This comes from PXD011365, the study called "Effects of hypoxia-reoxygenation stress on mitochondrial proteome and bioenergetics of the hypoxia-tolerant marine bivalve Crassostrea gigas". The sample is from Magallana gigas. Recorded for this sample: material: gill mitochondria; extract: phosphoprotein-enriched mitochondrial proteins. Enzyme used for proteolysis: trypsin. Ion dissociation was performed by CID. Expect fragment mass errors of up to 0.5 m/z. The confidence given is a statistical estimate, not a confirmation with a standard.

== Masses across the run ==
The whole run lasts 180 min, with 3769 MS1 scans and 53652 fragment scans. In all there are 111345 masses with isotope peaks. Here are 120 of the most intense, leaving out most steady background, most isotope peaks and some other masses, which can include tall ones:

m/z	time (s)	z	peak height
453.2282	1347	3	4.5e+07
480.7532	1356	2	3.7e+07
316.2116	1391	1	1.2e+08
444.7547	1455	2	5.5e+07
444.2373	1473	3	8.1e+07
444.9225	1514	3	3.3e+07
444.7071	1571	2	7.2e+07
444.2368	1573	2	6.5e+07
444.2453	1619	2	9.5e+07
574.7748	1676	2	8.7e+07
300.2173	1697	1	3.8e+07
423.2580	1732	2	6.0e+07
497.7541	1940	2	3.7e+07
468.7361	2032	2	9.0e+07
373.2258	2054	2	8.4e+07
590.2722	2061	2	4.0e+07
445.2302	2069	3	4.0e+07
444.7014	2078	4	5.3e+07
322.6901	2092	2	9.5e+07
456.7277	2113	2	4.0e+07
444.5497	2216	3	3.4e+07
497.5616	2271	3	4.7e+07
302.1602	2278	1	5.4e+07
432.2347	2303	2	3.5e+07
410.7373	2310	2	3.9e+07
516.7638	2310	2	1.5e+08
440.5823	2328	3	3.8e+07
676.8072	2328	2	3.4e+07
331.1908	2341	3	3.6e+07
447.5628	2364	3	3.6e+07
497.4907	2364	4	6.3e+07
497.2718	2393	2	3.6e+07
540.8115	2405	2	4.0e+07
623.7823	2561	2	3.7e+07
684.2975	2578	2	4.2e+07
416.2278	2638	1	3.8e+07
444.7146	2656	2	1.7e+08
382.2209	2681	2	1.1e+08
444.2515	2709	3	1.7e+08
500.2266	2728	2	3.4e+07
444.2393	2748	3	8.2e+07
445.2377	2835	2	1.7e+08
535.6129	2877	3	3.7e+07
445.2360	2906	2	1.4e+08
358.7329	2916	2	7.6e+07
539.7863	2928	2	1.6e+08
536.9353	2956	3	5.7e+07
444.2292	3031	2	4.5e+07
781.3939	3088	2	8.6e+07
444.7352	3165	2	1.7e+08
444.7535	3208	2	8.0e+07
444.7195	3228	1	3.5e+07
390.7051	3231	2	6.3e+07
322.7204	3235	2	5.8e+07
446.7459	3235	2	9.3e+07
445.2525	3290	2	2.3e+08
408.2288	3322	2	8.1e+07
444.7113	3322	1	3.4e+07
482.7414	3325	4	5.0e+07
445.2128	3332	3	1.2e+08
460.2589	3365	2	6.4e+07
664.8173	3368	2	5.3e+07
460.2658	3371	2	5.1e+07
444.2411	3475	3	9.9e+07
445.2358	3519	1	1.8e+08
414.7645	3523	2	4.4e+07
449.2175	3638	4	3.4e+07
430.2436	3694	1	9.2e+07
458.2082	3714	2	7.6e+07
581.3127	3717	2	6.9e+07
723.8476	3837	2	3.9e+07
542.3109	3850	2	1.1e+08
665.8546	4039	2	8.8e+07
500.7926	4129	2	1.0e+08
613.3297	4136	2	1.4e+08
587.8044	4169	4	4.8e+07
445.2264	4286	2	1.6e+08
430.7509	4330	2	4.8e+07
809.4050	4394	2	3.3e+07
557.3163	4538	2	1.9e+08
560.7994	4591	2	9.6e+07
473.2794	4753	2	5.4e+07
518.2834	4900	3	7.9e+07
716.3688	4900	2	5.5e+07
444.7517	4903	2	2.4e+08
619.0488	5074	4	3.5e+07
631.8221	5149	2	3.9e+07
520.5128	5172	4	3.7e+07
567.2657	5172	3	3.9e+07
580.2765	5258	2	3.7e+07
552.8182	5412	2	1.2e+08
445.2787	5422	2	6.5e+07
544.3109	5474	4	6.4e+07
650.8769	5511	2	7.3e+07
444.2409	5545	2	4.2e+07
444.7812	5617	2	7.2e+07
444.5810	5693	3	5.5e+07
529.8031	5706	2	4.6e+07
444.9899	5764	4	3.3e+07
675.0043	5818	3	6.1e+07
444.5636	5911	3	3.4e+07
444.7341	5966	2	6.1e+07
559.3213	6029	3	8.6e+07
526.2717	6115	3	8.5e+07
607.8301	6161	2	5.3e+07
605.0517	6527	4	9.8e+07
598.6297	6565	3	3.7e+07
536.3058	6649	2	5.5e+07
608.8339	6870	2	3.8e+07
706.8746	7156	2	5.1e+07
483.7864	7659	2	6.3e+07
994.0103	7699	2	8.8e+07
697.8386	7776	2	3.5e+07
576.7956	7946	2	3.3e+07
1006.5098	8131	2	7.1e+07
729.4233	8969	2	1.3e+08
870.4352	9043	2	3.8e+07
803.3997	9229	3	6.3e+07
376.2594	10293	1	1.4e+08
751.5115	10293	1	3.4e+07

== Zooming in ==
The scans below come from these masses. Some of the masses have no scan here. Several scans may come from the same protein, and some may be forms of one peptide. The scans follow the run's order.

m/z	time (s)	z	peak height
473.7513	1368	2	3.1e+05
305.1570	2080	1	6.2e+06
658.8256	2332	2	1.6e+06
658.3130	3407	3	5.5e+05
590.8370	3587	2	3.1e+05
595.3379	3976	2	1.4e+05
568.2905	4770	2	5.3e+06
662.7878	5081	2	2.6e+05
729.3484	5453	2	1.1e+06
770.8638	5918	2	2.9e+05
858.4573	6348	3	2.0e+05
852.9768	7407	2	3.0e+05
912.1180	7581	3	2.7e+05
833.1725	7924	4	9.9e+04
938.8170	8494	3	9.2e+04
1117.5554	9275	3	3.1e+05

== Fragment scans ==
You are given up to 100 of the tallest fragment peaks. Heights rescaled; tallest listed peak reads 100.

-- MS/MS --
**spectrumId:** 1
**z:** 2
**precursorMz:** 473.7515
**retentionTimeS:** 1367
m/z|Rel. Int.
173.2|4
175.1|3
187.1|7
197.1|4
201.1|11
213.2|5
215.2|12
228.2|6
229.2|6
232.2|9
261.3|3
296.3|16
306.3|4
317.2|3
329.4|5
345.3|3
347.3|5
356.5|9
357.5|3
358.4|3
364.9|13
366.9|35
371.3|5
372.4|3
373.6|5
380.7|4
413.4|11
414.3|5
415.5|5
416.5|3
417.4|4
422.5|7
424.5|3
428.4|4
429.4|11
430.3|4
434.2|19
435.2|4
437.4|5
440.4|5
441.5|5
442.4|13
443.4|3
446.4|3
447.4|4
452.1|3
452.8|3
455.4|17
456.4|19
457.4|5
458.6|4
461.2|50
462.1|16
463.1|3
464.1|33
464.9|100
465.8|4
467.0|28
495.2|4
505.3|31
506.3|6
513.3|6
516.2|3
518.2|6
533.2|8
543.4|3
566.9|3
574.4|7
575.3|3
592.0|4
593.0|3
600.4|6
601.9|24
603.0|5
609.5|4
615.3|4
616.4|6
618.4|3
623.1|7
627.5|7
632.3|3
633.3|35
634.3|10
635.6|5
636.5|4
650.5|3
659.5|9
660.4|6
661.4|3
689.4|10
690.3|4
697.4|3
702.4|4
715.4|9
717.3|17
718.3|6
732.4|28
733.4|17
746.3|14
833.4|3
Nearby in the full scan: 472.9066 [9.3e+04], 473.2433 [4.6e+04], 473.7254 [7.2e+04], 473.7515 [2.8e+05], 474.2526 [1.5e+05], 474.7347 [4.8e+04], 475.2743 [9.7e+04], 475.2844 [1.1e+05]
Labelled peaks: 175.1 y1, 187.1 a2, 215.2 b2, 232.2 y2, 296.3 b3-H2O, 347.3 y3, 366.9 y7(2+), 434.2 y4, 435.2 y4 13C, 442.4 b4, 443.4 b4 13C, 464.9 p-H2O(2+), 505.3 y5, 506.3 y5 13C, 513.3 b5, 600.4 b6, 615.3 y6-H2O, 633.3 y6, 634.3 y6 13C, 697.4 b7-H2O, 715.4 b7, 732.4 y7, 733.4 y7 13C, 833.4 y8
Peptide: LTVQASDGR
Confidence: secure, 99%
Source protein: Protocadherin Fat 4 (CGI_10011029, K1QB61, Magallana gigas)

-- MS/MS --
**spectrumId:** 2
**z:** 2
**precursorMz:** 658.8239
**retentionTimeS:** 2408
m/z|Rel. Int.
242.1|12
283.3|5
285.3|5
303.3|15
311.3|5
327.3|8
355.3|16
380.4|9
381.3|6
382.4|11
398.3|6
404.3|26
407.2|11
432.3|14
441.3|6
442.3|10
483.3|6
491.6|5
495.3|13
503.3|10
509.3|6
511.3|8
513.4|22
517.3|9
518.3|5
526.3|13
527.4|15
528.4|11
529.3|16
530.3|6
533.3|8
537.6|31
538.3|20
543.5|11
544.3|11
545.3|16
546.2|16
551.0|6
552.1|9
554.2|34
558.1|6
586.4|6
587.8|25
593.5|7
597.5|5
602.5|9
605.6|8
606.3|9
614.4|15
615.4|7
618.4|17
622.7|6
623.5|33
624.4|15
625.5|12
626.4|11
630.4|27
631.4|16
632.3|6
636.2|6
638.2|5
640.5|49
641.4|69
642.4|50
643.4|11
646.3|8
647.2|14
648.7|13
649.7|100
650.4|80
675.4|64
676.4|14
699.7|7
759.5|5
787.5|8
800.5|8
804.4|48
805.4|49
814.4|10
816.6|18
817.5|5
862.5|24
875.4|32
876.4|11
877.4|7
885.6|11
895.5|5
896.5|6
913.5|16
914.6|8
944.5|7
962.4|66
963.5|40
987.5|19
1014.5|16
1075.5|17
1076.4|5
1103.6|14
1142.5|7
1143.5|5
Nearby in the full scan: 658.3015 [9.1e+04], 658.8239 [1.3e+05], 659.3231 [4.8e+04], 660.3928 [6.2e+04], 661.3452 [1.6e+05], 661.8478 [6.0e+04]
Labelled peaks: 242.1 b3, 285.3 y3-H2O, 303.3 y3, 327.3 a4, 355.3 b4, 432.3 y4, 442.3 b5, 495.3 b6-H2O, 503.3 y5, 513.4 b6, 587.8 y12(2+), 614.4 a7 or y13-H2O(2+), 618.4 y6, 623.5 y13(2+), 649.7 p-H2O(2+), 675.4 y7, 676.4 y7 13C, 804.4 y8, 814.4 b9, 875.4 y9, 876.4 y9 13C, 885.6 b10, 944.5 y10-H2O, 962.4 y10, 963.5 y10 13C, 1014.5 b11, 1075.5 y11, 1076.4 y11 13C, 1142.5 b13, 1143.5 b13 13C
Peptide: AAVISAEGDAEGAR
Confidence: secure, 99%
Source protein: Prohibitin (A0A8W8L3N4, Magallana gigas)

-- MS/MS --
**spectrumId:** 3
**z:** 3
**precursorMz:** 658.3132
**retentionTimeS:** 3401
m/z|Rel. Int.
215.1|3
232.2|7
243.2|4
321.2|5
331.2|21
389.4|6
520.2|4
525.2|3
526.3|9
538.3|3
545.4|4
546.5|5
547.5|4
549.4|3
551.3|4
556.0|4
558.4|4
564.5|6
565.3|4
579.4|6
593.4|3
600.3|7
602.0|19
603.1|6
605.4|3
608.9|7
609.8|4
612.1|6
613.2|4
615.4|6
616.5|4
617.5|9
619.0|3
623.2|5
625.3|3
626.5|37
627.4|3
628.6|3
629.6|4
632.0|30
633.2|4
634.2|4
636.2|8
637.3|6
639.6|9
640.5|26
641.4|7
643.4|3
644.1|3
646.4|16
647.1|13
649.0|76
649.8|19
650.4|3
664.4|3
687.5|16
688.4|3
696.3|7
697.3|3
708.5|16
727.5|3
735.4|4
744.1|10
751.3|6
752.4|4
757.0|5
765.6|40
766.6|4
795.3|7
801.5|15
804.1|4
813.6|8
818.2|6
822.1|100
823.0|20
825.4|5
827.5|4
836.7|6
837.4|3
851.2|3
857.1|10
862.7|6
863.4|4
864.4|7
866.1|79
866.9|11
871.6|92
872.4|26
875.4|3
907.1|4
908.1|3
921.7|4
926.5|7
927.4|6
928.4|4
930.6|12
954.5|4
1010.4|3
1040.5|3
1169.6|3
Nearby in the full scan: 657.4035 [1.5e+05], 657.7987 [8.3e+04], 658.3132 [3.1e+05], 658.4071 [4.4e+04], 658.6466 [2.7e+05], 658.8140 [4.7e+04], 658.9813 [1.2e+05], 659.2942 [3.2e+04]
Labelled peaks: 232.2 b2, 321.2 y2, 331.2 b3, 636.2 y5, 708.5 y12(2+), 751.3 y6, 752.4 y6 13C, 765.6 y13(2+), 822.1 y14(2+), 864.4 y7, 871.6 y15(2+)
Peptide: C[Carbamidomethyl]AVLNAQTHNLDSVEC[Propionamide]K
Confidence: favoured, 75%
Source protein: DZIP3-like HEPN domain-containing protein (A0A8W8JX10, Magallana gigas), if the peptide is right

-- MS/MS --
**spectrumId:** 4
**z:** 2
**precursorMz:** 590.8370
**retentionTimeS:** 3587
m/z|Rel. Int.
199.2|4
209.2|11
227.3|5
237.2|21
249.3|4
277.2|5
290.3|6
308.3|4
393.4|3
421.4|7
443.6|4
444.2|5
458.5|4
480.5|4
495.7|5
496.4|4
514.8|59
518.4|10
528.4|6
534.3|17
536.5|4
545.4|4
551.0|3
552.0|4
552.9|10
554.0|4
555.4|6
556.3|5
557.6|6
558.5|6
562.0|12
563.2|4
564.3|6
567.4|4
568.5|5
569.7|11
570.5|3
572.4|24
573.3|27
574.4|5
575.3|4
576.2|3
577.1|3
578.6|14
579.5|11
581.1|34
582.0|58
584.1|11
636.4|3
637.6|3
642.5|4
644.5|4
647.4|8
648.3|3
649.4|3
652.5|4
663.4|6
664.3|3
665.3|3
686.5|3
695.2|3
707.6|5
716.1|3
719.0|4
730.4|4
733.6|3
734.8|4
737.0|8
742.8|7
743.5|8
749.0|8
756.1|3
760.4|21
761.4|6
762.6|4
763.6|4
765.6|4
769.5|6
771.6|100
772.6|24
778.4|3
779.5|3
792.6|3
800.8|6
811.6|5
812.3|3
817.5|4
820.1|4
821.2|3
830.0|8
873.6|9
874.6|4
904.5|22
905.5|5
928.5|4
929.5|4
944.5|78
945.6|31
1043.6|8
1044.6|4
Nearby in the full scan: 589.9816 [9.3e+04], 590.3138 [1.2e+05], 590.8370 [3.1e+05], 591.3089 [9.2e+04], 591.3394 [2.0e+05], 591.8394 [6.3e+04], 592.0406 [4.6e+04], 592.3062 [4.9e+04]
Labelled peaks: 209.2 a2, 237.2 b2, 290.3 b3-H2O, 308.3 b3, 421.4 b4, 518.4 y4, 534.3 b5, 582.0 p-H2O(2+), 647.4 y5, 648.3 y5 13C, 663.4 b6, 664.3 b6 13C, 743.5 y6-NH3, 760.4 y6, 761.4 y6 13C, 873.6 y7, 874.6 y7 13C, 944.5 y8, 945.6 y8 13C, 1043.6 y9, 1044.6 y9 13C
Peptide: HVAIIETIER
Confidence: secure, 99%
Source protein: Protocadherin Fat 4 (CGI_10011029, K1QB61, Magallana gigas)

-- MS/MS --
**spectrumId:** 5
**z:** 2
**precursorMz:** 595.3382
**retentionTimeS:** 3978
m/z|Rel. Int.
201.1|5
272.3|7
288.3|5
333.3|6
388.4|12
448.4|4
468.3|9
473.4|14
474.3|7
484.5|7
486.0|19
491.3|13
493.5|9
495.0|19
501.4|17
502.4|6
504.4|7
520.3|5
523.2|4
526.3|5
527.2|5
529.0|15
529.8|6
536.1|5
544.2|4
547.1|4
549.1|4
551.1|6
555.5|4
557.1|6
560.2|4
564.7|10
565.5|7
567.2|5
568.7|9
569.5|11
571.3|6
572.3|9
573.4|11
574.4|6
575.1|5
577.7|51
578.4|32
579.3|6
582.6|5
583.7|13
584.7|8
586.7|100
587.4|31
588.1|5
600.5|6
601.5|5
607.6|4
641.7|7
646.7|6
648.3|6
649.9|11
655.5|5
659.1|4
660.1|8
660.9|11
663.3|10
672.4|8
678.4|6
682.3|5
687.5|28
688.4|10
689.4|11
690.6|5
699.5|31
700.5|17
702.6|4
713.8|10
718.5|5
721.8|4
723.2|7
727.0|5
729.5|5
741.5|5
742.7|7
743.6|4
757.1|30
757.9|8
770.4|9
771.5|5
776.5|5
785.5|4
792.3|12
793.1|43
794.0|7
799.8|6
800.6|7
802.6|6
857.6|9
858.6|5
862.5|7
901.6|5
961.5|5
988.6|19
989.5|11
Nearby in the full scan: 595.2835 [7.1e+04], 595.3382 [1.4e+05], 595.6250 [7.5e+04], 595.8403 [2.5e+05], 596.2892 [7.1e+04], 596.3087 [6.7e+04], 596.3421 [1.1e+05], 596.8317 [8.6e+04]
Labelled peaks: 333.3 b3, 388.4 y3, 491.3 b5, 493.5 y9(2+), 501.4 y4, 502.4 y4 13C, 572.3 b6-H2O, 573.4 b6-NH3, 574.4 b6-NH3 13C, 586.7 p-H2O(2+), 600.5 y5, 672.4 b7-NH3, 689.4 b7, 699.5 y6, 700.5 y6 13C, 785.5 b8-NH3, 802.6 b8, 857.6 y8, 858.6 y8 13C
Peptide: FGQSAVVINVR
Confidence: secure, 99%
Source protein: Protocadherin Fat 4 (CGI_10011029, K1QB61, Magallana gigas)

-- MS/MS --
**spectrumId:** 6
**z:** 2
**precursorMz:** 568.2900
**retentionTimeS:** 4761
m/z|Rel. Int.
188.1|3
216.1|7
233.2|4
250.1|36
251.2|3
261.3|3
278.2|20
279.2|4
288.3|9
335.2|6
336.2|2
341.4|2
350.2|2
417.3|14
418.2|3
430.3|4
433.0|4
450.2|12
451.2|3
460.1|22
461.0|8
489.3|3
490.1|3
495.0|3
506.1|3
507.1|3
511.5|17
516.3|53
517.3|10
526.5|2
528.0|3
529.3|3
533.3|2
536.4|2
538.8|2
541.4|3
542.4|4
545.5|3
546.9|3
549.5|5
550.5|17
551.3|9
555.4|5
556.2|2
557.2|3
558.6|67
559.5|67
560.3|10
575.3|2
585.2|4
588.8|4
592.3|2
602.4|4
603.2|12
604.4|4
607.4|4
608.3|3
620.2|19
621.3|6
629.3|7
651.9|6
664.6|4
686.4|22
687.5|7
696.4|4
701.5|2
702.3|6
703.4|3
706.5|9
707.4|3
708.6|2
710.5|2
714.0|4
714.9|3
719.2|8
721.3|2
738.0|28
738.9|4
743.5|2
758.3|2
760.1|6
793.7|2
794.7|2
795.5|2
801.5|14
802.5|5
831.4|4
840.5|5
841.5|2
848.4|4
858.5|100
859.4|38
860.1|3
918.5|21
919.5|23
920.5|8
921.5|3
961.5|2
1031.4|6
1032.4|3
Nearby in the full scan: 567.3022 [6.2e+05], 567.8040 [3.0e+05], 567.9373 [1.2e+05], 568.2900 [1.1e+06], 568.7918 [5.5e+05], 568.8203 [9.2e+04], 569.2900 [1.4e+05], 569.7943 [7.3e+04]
Labelled peaks: 250.1 a2, 278.2 b2, 288.3 y2, 335.2 b3, 417.3 y3, 418.2 y3 13C, 450.2 b4, 451.2 b4 13C, 489.3 b5-H2O, 507.1 b5, 511.5 y9(2+), 516.3 y4, 517.3 y4 13C, 603.2 b6-NH3, 604.4 b6-NH3 13C, 620.2 b6, 621.3 b6 13C, 629.3 y5, 686.4 y6, 687.5 y6 13C, 702.3 b7-NH3, 703.4 b7-NH3 13C, 801.5 y7, 802.5 y7 13C, 831.4 b8-NH3, 840.5 y8-H2O, 848.4 b8, 858.5 y8, 859.4 y8 13C, 961.5 b9
Peptide: NYGDGIVELR
Confidence: secure, 99%
Source protein: Prohibitin (A0A8W8L3N4, Magallana gigas)

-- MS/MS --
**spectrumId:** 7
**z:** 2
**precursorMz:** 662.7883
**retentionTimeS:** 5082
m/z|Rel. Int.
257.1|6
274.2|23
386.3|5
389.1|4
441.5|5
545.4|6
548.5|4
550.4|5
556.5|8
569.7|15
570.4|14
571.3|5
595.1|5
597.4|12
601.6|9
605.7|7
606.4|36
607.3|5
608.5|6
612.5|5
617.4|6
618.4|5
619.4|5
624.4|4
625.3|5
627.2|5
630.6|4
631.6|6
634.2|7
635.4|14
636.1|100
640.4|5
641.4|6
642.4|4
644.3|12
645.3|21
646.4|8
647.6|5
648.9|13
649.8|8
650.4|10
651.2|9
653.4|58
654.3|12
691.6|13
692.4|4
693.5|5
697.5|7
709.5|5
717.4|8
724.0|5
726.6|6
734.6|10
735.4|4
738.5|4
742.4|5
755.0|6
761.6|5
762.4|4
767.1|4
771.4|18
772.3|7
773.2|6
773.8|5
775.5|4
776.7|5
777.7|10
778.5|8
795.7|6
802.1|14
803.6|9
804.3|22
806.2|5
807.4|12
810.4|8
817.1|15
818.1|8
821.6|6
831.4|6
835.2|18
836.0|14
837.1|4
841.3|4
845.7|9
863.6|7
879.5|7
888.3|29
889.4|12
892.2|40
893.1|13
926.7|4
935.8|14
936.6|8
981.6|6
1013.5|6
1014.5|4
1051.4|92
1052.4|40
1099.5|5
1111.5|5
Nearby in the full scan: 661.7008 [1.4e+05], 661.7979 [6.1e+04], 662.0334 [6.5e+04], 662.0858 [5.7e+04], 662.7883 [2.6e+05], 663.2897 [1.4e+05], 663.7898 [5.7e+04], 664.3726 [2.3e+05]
Labelled peaks: 274.2 b2, 570.4 y4, 571.3 y4 13C, 606.4 y9(2+), 653.4 p-H2O(2+), 717.4 y5, 831.4 y6, 888.3 y7, 889.4 y7 13C, 1051.4 y8, 1052.4 y8 13C
Peptide: IC[Carbamidomethyl]YGNFYEMK
Confidence: secure, 99%
Source protein: DZIP3-like HEPN domain-containing protein (A0A8W8JX10, Magallana gigas)

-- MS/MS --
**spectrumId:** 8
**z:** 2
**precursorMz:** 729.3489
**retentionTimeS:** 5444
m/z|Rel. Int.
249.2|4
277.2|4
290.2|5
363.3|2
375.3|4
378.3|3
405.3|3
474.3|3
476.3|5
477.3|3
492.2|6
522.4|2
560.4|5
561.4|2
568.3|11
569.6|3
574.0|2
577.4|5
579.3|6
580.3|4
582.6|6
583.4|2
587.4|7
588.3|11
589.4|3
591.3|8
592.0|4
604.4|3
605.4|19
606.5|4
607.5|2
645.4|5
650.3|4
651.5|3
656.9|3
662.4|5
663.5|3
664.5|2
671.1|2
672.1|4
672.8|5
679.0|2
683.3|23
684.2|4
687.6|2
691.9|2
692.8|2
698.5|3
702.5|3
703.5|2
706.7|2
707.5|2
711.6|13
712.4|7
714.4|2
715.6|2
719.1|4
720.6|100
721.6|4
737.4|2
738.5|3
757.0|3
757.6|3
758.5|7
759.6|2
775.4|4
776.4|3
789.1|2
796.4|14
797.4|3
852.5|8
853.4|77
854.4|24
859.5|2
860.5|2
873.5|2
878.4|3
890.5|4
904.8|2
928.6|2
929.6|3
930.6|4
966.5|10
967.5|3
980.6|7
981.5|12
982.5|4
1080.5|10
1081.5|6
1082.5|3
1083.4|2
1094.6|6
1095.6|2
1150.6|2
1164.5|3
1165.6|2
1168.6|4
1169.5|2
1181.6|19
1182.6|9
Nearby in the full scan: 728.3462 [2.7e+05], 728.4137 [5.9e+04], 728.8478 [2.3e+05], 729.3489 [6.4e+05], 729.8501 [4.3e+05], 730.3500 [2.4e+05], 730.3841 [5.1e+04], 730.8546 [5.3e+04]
Labelled peaks: 249.2 a2, 277.2 b2, 290.2 y2, 378.3 b3, 405.3 y3, 474.3 b4-H2O, 492.2 b4, 568.3 y4, 577.4 a5, 587.4 b5-H2O, 588.3 b5-NH3, 589.4 b5-NH3 13C, 591.3 y10(2+), 605.4 b5, 606.5 b5 13C, 645.4 b6-NH3, 662.4 b6, 683.3 y5, 684.2 y5 13C, 720.6 p-H2O(2+), 758.5 b7-NH3, 759.6 b7-NH3 13C, 775.4 b7, 796.4 y6, 797.4 y6 13C, 853.4 y7, 854.4 y7 13C, 873.5 b8-NH3, 890.5 b8, 966.5 y8, 967.5 y8 13C, 1080.5 y9, 1081.5 y9 13C, 1150.6 b10-H2O, 1164.5 y10-NH3, 1165.6 y10-NH3 13C, 1168.6 b10, 1169.5 b10 13C, 1181.6 y10, 1182.6 y10 13C
Peptide: IYTNLGLDYDDR
Confidence: secure, 99%
Source protein: Prohibitin (A0A8W8L3N4, Magallana gigas)

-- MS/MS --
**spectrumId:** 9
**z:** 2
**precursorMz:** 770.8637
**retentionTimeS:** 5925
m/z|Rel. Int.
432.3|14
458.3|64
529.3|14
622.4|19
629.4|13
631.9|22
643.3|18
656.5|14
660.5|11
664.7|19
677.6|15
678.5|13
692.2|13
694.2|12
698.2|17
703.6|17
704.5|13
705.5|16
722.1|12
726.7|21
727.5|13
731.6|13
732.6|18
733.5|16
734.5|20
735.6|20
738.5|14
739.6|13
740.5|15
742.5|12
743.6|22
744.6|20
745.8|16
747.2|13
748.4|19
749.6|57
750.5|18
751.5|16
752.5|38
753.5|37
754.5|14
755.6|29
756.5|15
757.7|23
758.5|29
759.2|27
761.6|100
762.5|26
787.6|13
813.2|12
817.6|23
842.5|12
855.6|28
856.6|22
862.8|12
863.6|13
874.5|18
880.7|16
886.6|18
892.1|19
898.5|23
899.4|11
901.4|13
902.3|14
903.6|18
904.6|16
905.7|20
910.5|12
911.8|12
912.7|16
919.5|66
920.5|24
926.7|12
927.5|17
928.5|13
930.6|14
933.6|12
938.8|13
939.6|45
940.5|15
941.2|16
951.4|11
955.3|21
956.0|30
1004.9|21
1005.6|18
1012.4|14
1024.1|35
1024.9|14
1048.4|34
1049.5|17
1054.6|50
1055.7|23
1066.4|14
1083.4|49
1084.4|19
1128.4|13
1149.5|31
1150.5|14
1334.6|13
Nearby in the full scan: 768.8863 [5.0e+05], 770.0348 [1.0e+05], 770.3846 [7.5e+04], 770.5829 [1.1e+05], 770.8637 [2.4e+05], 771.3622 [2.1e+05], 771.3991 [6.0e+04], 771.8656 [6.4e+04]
Labelled peaks: 458.3 y4, 529.3 y5, 622.4 b5, 643.3 y6, 761.6 p-H2O(2+), 898.5 b7, 899.4 b7 13C, 919.5 y8, 920.5 y8 13C, 1012.4 b8, 1048.4 y9, 1049.5 y9 13C, 1066.4 b9-NH3, 1083.4 b9, 1084.4 b9 13C, 1149.5 y10, 1150.5 y10 13C
Peptide: YDITEFENAPVDK
Confidence: secure, 99%
Source protein: Protocadherin Fat 4 (CGI_10011029, K1QB61, Magallana gigas)

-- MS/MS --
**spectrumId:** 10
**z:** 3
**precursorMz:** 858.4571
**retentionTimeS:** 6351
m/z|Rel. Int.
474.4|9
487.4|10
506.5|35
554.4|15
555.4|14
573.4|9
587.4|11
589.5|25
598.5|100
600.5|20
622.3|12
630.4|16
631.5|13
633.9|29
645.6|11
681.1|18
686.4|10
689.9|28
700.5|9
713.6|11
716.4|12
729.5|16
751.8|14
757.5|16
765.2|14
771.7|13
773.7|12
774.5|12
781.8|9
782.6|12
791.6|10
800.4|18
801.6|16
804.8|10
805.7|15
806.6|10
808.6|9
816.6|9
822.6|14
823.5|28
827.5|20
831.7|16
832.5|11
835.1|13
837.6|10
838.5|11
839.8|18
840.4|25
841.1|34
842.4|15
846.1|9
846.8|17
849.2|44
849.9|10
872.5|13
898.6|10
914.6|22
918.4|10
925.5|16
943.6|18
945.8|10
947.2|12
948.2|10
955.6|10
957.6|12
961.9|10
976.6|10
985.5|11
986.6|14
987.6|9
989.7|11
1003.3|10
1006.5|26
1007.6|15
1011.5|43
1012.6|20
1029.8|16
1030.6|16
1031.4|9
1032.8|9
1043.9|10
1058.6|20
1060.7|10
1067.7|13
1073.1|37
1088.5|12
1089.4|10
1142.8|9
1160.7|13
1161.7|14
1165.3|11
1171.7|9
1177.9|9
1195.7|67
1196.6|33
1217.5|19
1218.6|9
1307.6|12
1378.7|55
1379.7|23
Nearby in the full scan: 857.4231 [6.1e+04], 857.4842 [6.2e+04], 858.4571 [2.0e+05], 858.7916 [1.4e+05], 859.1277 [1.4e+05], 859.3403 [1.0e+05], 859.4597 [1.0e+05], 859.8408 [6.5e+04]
Labelled peaks: 487.4 y4, 506.5 y10(2+), 554.4 b9(2+), 598.5 y12(2+), 600.5 y5, 622.3 b5, 633.9 y13(2+), 689.9 b12(2+), 713.6 y6, 827.5 y8, 914.6 y9, 976.6 y19(2+), 1011.5 y10, 1012.6 y10 13C, 1195.7 y12, 1196.6 y12 13C, 1307.6 b11, 1378.7 b12, 1379.7 b12 13C
Peptide: ELTDYPKPYTVAPSPSGGILLQAR
Confidence: probable, 90%
Source protein: Heat shock 70 kDa protein 4L (A0A8W8KS31, Magallana gigas)

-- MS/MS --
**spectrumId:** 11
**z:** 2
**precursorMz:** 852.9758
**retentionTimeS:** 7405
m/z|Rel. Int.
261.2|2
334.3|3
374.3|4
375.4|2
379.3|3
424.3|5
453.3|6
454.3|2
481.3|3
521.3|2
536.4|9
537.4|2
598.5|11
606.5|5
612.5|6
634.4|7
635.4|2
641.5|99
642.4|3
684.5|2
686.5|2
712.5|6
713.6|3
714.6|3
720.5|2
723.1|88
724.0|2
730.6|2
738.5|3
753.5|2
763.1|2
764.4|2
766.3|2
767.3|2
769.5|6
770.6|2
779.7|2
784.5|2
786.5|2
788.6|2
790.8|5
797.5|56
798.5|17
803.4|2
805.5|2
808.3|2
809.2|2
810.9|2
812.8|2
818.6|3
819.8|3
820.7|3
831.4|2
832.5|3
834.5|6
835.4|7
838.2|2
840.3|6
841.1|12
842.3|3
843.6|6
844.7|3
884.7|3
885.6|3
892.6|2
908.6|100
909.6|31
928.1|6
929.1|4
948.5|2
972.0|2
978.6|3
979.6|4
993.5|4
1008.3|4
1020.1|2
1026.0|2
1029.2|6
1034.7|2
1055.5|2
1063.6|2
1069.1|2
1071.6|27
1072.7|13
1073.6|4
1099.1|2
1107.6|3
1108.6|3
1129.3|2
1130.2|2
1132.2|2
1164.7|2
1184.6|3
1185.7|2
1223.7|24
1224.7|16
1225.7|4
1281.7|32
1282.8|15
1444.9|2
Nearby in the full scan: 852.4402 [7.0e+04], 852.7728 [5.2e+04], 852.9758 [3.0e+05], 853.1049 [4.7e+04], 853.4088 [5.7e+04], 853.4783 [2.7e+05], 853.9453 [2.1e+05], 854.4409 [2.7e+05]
Labelled peaks: 424.3 b3, 521.3 b4, 536.4 y9(2+), 598.5 y5, 606.5 a5, 634.4 b5, 635.4 b5 13C, 641.5 y11(2+), 712.5 y6, 713.6 y6 13C, 723.1 y12(2+), 769.5 a6, 797.5 b6, 798.5 b6 13C, 908.6 y8, 909.6 y8 13C, 993.5 b8, 1071.6 y9, 1072.7 y9 13C, 1107.6 b9, 1281.7 y11, 1282.8 y11 13C
Peptide: FIYPLYPVNPNVLR
Confidence: secure, 99%
Source protein: a variant or close relative of Protocadherin Fat 4 (CGI_10011029, K1QB61, Magallana gigas)

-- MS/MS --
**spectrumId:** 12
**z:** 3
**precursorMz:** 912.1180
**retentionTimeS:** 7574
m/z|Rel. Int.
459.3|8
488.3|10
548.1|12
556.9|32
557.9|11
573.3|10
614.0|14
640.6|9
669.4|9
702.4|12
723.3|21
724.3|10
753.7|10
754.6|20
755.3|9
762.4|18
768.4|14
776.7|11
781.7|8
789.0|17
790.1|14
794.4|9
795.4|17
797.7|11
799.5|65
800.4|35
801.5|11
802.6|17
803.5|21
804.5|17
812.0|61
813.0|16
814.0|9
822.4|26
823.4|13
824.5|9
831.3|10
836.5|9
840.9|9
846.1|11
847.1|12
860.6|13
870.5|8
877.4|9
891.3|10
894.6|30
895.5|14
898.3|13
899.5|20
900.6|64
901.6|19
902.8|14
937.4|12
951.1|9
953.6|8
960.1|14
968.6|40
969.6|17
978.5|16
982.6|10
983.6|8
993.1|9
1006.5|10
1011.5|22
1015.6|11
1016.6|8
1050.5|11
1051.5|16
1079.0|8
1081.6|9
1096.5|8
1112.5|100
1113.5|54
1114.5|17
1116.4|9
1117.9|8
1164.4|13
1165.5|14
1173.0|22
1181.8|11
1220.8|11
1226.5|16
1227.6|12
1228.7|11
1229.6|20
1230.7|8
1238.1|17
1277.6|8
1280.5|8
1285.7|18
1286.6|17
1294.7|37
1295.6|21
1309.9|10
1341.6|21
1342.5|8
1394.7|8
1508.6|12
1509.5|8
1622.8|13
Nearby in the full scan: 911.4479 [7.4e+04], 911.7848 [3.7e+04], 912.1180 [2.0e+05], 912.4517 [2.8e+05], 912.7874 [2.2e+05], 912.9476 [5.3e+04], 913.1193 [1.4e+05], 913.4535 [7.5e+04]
Labelled peaks: 556.9 y10(2+), 573.3 y5, 702.4 y6, 723.3 b7, 724.3 b7 13C, 799.5 y7, 800.4 y7 13C, 812.0 b15(2+), 822.4 b8, 823.4 b8 13C, 860.6 b16(2+), 899.5 y16(2+), 900.6 y8, 901.6 y8 13C, 937.4 b9, 968.6 b18(2+), 1006.5 y18(2+), 1015.6 y9, 1016.6 y9 13C, 1050.5 b10, 1081.6 b20(2+), 1112.5 y10, 1113.5 y10 13C, 1165.5 b11, 1181.8 b22(2+), 1226.5 y11, 1227.6 y11 13C, 1238.1 b23(2+), 1280.5 b12, 1294.7 b24(2+), 1341.6 y12, 1342.5 y12 13C, 1508.6 b14, 1509.5 b14 13C, 1622.8 b15
Peptide: AESHQAVVDIDDLDNPDTPESLLLK
Confidence: secure, 99%
Source protein: Eukaryotic translation initiation factor 3 subunit A (A0A8W8INP3, Magallana gigas)

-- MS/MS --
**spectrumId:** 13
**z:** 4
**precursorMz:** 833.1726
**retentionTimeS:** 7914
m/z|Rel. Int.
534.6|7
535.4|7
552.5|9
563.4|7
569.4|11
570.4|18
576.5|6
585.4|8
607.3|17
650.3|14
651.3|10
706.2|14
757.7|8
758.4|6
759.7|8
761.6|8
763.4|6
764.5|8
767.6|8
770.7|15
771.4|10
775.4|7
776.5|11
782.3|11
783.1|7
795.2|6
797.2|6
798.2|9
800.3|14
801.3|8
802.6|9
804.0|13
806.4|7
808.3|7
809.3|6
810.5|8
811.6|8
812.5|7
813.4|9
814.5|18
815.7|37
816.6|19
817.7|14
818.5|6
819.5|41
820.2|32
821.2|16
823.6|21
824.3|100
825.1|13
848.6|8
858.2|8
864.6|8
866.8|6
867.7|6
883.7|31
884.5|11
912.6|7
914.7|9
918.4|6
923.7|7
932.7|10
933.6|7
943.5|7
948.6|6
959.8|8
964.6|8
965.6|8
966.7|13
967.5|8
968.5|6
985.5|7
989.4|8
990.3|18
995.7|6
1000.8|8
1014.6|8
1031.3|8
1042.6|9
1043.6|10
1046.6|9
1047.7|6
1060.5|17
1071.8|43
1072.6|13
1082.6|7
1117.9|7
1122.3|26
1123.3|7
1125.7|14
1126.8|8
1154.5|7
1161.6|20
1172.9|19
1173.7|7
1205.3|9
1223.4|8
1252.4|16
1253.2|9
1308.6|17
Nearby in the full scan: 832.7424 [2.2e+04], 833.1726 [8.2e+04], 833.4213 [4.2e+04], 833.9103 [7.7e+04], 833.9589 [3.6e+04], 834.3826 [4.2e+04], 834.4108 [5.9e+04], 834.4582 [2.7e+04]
Labelled peaks: 782.3 y21(3+) or b14(2+), 815.7 y22(3+), 883.7 y16(2+), 985.5 b9, 990.3 y18(2+), 1071.8 y19(2+), 1122.3 y20(2+), 1125.7 y10, 1126.8 y10 13C, 1172.9 y21(2+), 1223.4 y22(2+), 1252.4 b23(2+)
Peptide: SLKDDPDLTTTYNVLIEAVDNGQPPQSNRK as its M+1 isotope
Confidence: probable, 90%
Source protein: Protocadherin Fat 4 (CGI_10011029, K1QB61, Magallana gigas)

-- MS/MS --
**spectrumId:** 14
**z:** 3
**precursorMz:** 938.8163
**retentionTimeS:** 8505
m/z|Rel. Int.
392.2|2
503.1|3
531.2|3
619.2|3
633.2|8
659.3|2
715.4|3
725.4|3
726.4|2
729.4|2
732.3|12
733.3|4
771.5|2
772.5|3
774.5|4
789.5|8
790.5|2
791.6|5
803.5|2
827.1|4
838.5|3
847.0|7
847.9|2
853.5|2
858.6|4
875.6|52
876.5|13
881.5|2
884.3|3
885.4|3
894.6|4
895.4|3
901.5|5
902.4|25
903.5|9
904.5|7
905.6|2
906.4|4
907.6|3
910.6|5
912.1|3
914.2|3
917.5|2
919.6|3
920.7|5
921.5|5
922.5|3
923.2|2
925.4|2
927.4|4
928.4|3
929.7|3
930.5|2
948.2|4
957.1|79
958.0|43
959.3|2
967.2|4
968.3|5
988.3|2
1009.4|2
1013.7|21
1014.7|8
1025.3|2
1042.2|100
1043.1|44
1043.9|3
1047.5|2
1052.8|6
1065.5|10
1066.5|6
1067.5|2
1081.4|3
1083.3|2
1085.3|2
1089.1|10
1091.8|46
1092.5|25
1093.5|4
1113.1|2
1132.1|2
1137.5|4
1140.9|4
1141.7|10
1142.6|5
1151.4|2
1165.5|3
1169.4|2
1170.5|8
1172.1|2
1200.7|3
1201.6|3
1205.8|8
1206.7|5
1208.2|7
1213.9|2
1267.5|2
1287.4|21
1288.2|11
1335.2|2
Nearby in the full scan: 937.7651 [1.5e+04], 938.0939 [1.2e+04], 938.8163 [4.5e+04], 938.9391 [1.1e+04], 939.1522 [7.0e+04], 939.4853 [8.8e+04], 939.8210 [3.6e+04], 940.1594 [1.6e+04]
Labelled peaks: 531.2 y5, 633.2 b5, 732.3 b6, 733.3 b6 13C, 875.6 y16(2+), 902.4 b8, 903.5 b8 13C, 957.1 y17(2+), 1013.7 y18(2+), 1042.2 y19(2+), 1047.5 b9-H2O, 1065.5 b9, 1066.5 b9 13C, 1091.8 y20(2+), 1287.4 y23(2+)
Peptide: IQYEVVGIYPAPSFFDVDKDSGVIR
Confidence: secure, 99%
Source protein: Protocadherin Fat 4 (CGI_10011029, K1QB61, Magallana gigas)

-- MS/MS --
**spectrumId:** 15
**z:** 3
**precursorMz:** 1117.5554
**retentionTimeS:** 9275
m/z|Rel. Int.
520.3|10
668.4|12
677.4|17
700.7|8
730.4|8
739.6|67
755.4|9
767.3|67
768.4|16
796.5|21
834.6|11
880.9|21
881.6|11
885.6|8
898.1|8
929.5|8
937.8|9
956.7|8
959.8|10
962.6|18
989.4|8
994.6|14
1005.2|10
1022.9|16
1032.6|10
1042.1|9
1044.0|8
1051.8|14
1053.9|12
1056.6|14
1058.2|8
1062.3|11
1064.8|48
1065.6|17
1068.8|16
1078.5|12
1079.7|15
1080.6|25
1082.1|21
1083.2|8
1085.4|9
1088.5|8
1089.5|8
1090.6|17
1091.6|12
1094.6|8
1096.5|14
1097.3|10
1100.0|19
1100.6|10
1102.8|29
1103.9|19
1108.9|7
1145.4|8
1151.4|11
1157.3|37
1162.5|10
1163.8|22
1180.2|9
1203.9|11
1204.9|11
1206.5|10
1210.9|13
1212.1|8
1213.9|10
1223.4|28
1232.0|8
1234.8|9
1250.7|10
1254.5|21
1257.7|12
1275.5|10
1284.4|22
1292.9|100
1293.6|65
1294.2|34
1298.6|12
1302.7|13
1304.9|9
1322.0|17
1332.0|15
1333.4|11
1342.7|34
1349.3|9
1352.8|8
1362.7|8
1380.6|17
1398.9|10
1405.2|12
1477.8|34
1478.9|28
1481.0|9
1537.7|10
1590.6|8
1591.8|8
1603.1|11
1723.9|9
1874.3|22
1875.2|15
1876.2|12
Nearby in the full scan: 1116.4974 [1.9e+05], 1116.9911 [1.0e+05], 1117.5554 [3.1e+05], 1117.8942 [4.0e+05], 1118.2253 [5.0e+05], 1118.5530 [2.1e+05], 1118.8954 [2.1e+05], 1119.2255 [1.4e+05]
Labelled peaks: 520.3 y4, 668.4 b5, 739.6 y13(2+), 767.3 b6, 768.4 b6 13C, 834.6 y7, 880.9 b15(2+), 937.8 b16(2+), 962.6 y8, 1064.8 y19(2+), 1094.6 b9, 1162.5 y10, 1223.4 b10, 1292.9 y23(2+), 1294.2 b23(2+), 1302.7 b11-H2O, 1342.7 y24(2+), 1362.7 y12-H2O, 1380.6 y12, 1477.8 y13, 1478.9 y13 13C, 1590.6 y14, 1591.8 y14 13C
Peptide: DYIFEVPETEPVNNIIPFASIQAQDFPTR
Confidence: probable, 90%
Source protein: Protocadherin Fat 4 (CGI_10011029, K1QB61, Magallana gigas)

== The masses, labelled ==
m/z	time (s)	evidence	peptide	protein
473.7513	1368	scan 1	LTVQASDGR	Protocadherin Fat 4 (K1QB61)
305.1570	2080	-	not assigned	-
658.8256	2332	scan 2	AAVISAEGDAEGAR	Prohibitin (A0A8W8L3N4)
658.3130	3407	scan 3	C[Carbamidomethyl]AVLNAQTHNLDSVEC[Propionamide]K (uncertain)	DZIP3-like HEPN domain-containing protein (A0A8W8JX10), if the peptide is right
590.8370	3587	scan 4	HVAIIETIER	Protocadherin Fat 4 (K1QB61)
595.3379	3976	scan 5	FGQSAVVINVR	Protocadherin Fat 4 (K1QB61)
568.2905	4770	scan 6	NYGDGIVELR	Prohibitin (A0A8W8L3N4)
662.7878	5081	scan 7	IC[Carbamidomethyl]YGNFYEMK	DZIP3-like HEPN domain-containing protein (A0A8W8JX10)
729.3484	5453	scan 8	IYTNLGLDYDDR	Prohibitin (A0A8W8L3N4)
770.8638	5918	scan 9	YDITEFENAPVDK	Protocadherin Fat 4 (K1QB61)
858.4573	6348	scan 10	ELTDYPKPYTVAPSPSGGILLQAR	Heat shock 70 kDa protein 4L (A0A8W8KS31)
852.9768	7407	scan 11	FIYPLYPVNPNVLR	a variant or close relative of Protocadherin Fat 4 (K1QB61)
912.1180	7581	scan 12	AESHQAVVDIDDLDNPDTPESLLLK	Eukaryotic translation initiation factor 3 subunit A (A0A8W8INP3)
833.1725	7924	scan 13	SLKDDPDLTTTYNVLIEAVDNGQPPQSNRK as its M+1 isotope	Protocadherin Fat 4 (K1QB61)
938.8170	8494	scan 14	IQYEVVGIYPAPSFFDVDKDSGVIR	Protocadherin Fat 4 (K1QB61)
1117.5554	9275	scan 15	DYIFEVPETEPVNNIIPFASIQAQDFPTR	Protocadherin Fat 4 (K1QB61)

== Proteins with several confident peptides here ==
- Scans 1, 4, 5, 9, 11, 13, 14 and 15: 8 peptides of Protocadherin Fat 4 (CGI_10011029, K1QB61, Magallana gigas) or of its close relatives.
- Scans 2, 6 and 8: 3 peptides of Prohibitin (A0A8W8L3N4, Magallana gigas). These scans cover residues 105-116, 208-221 and 229-238 of its 271 residues.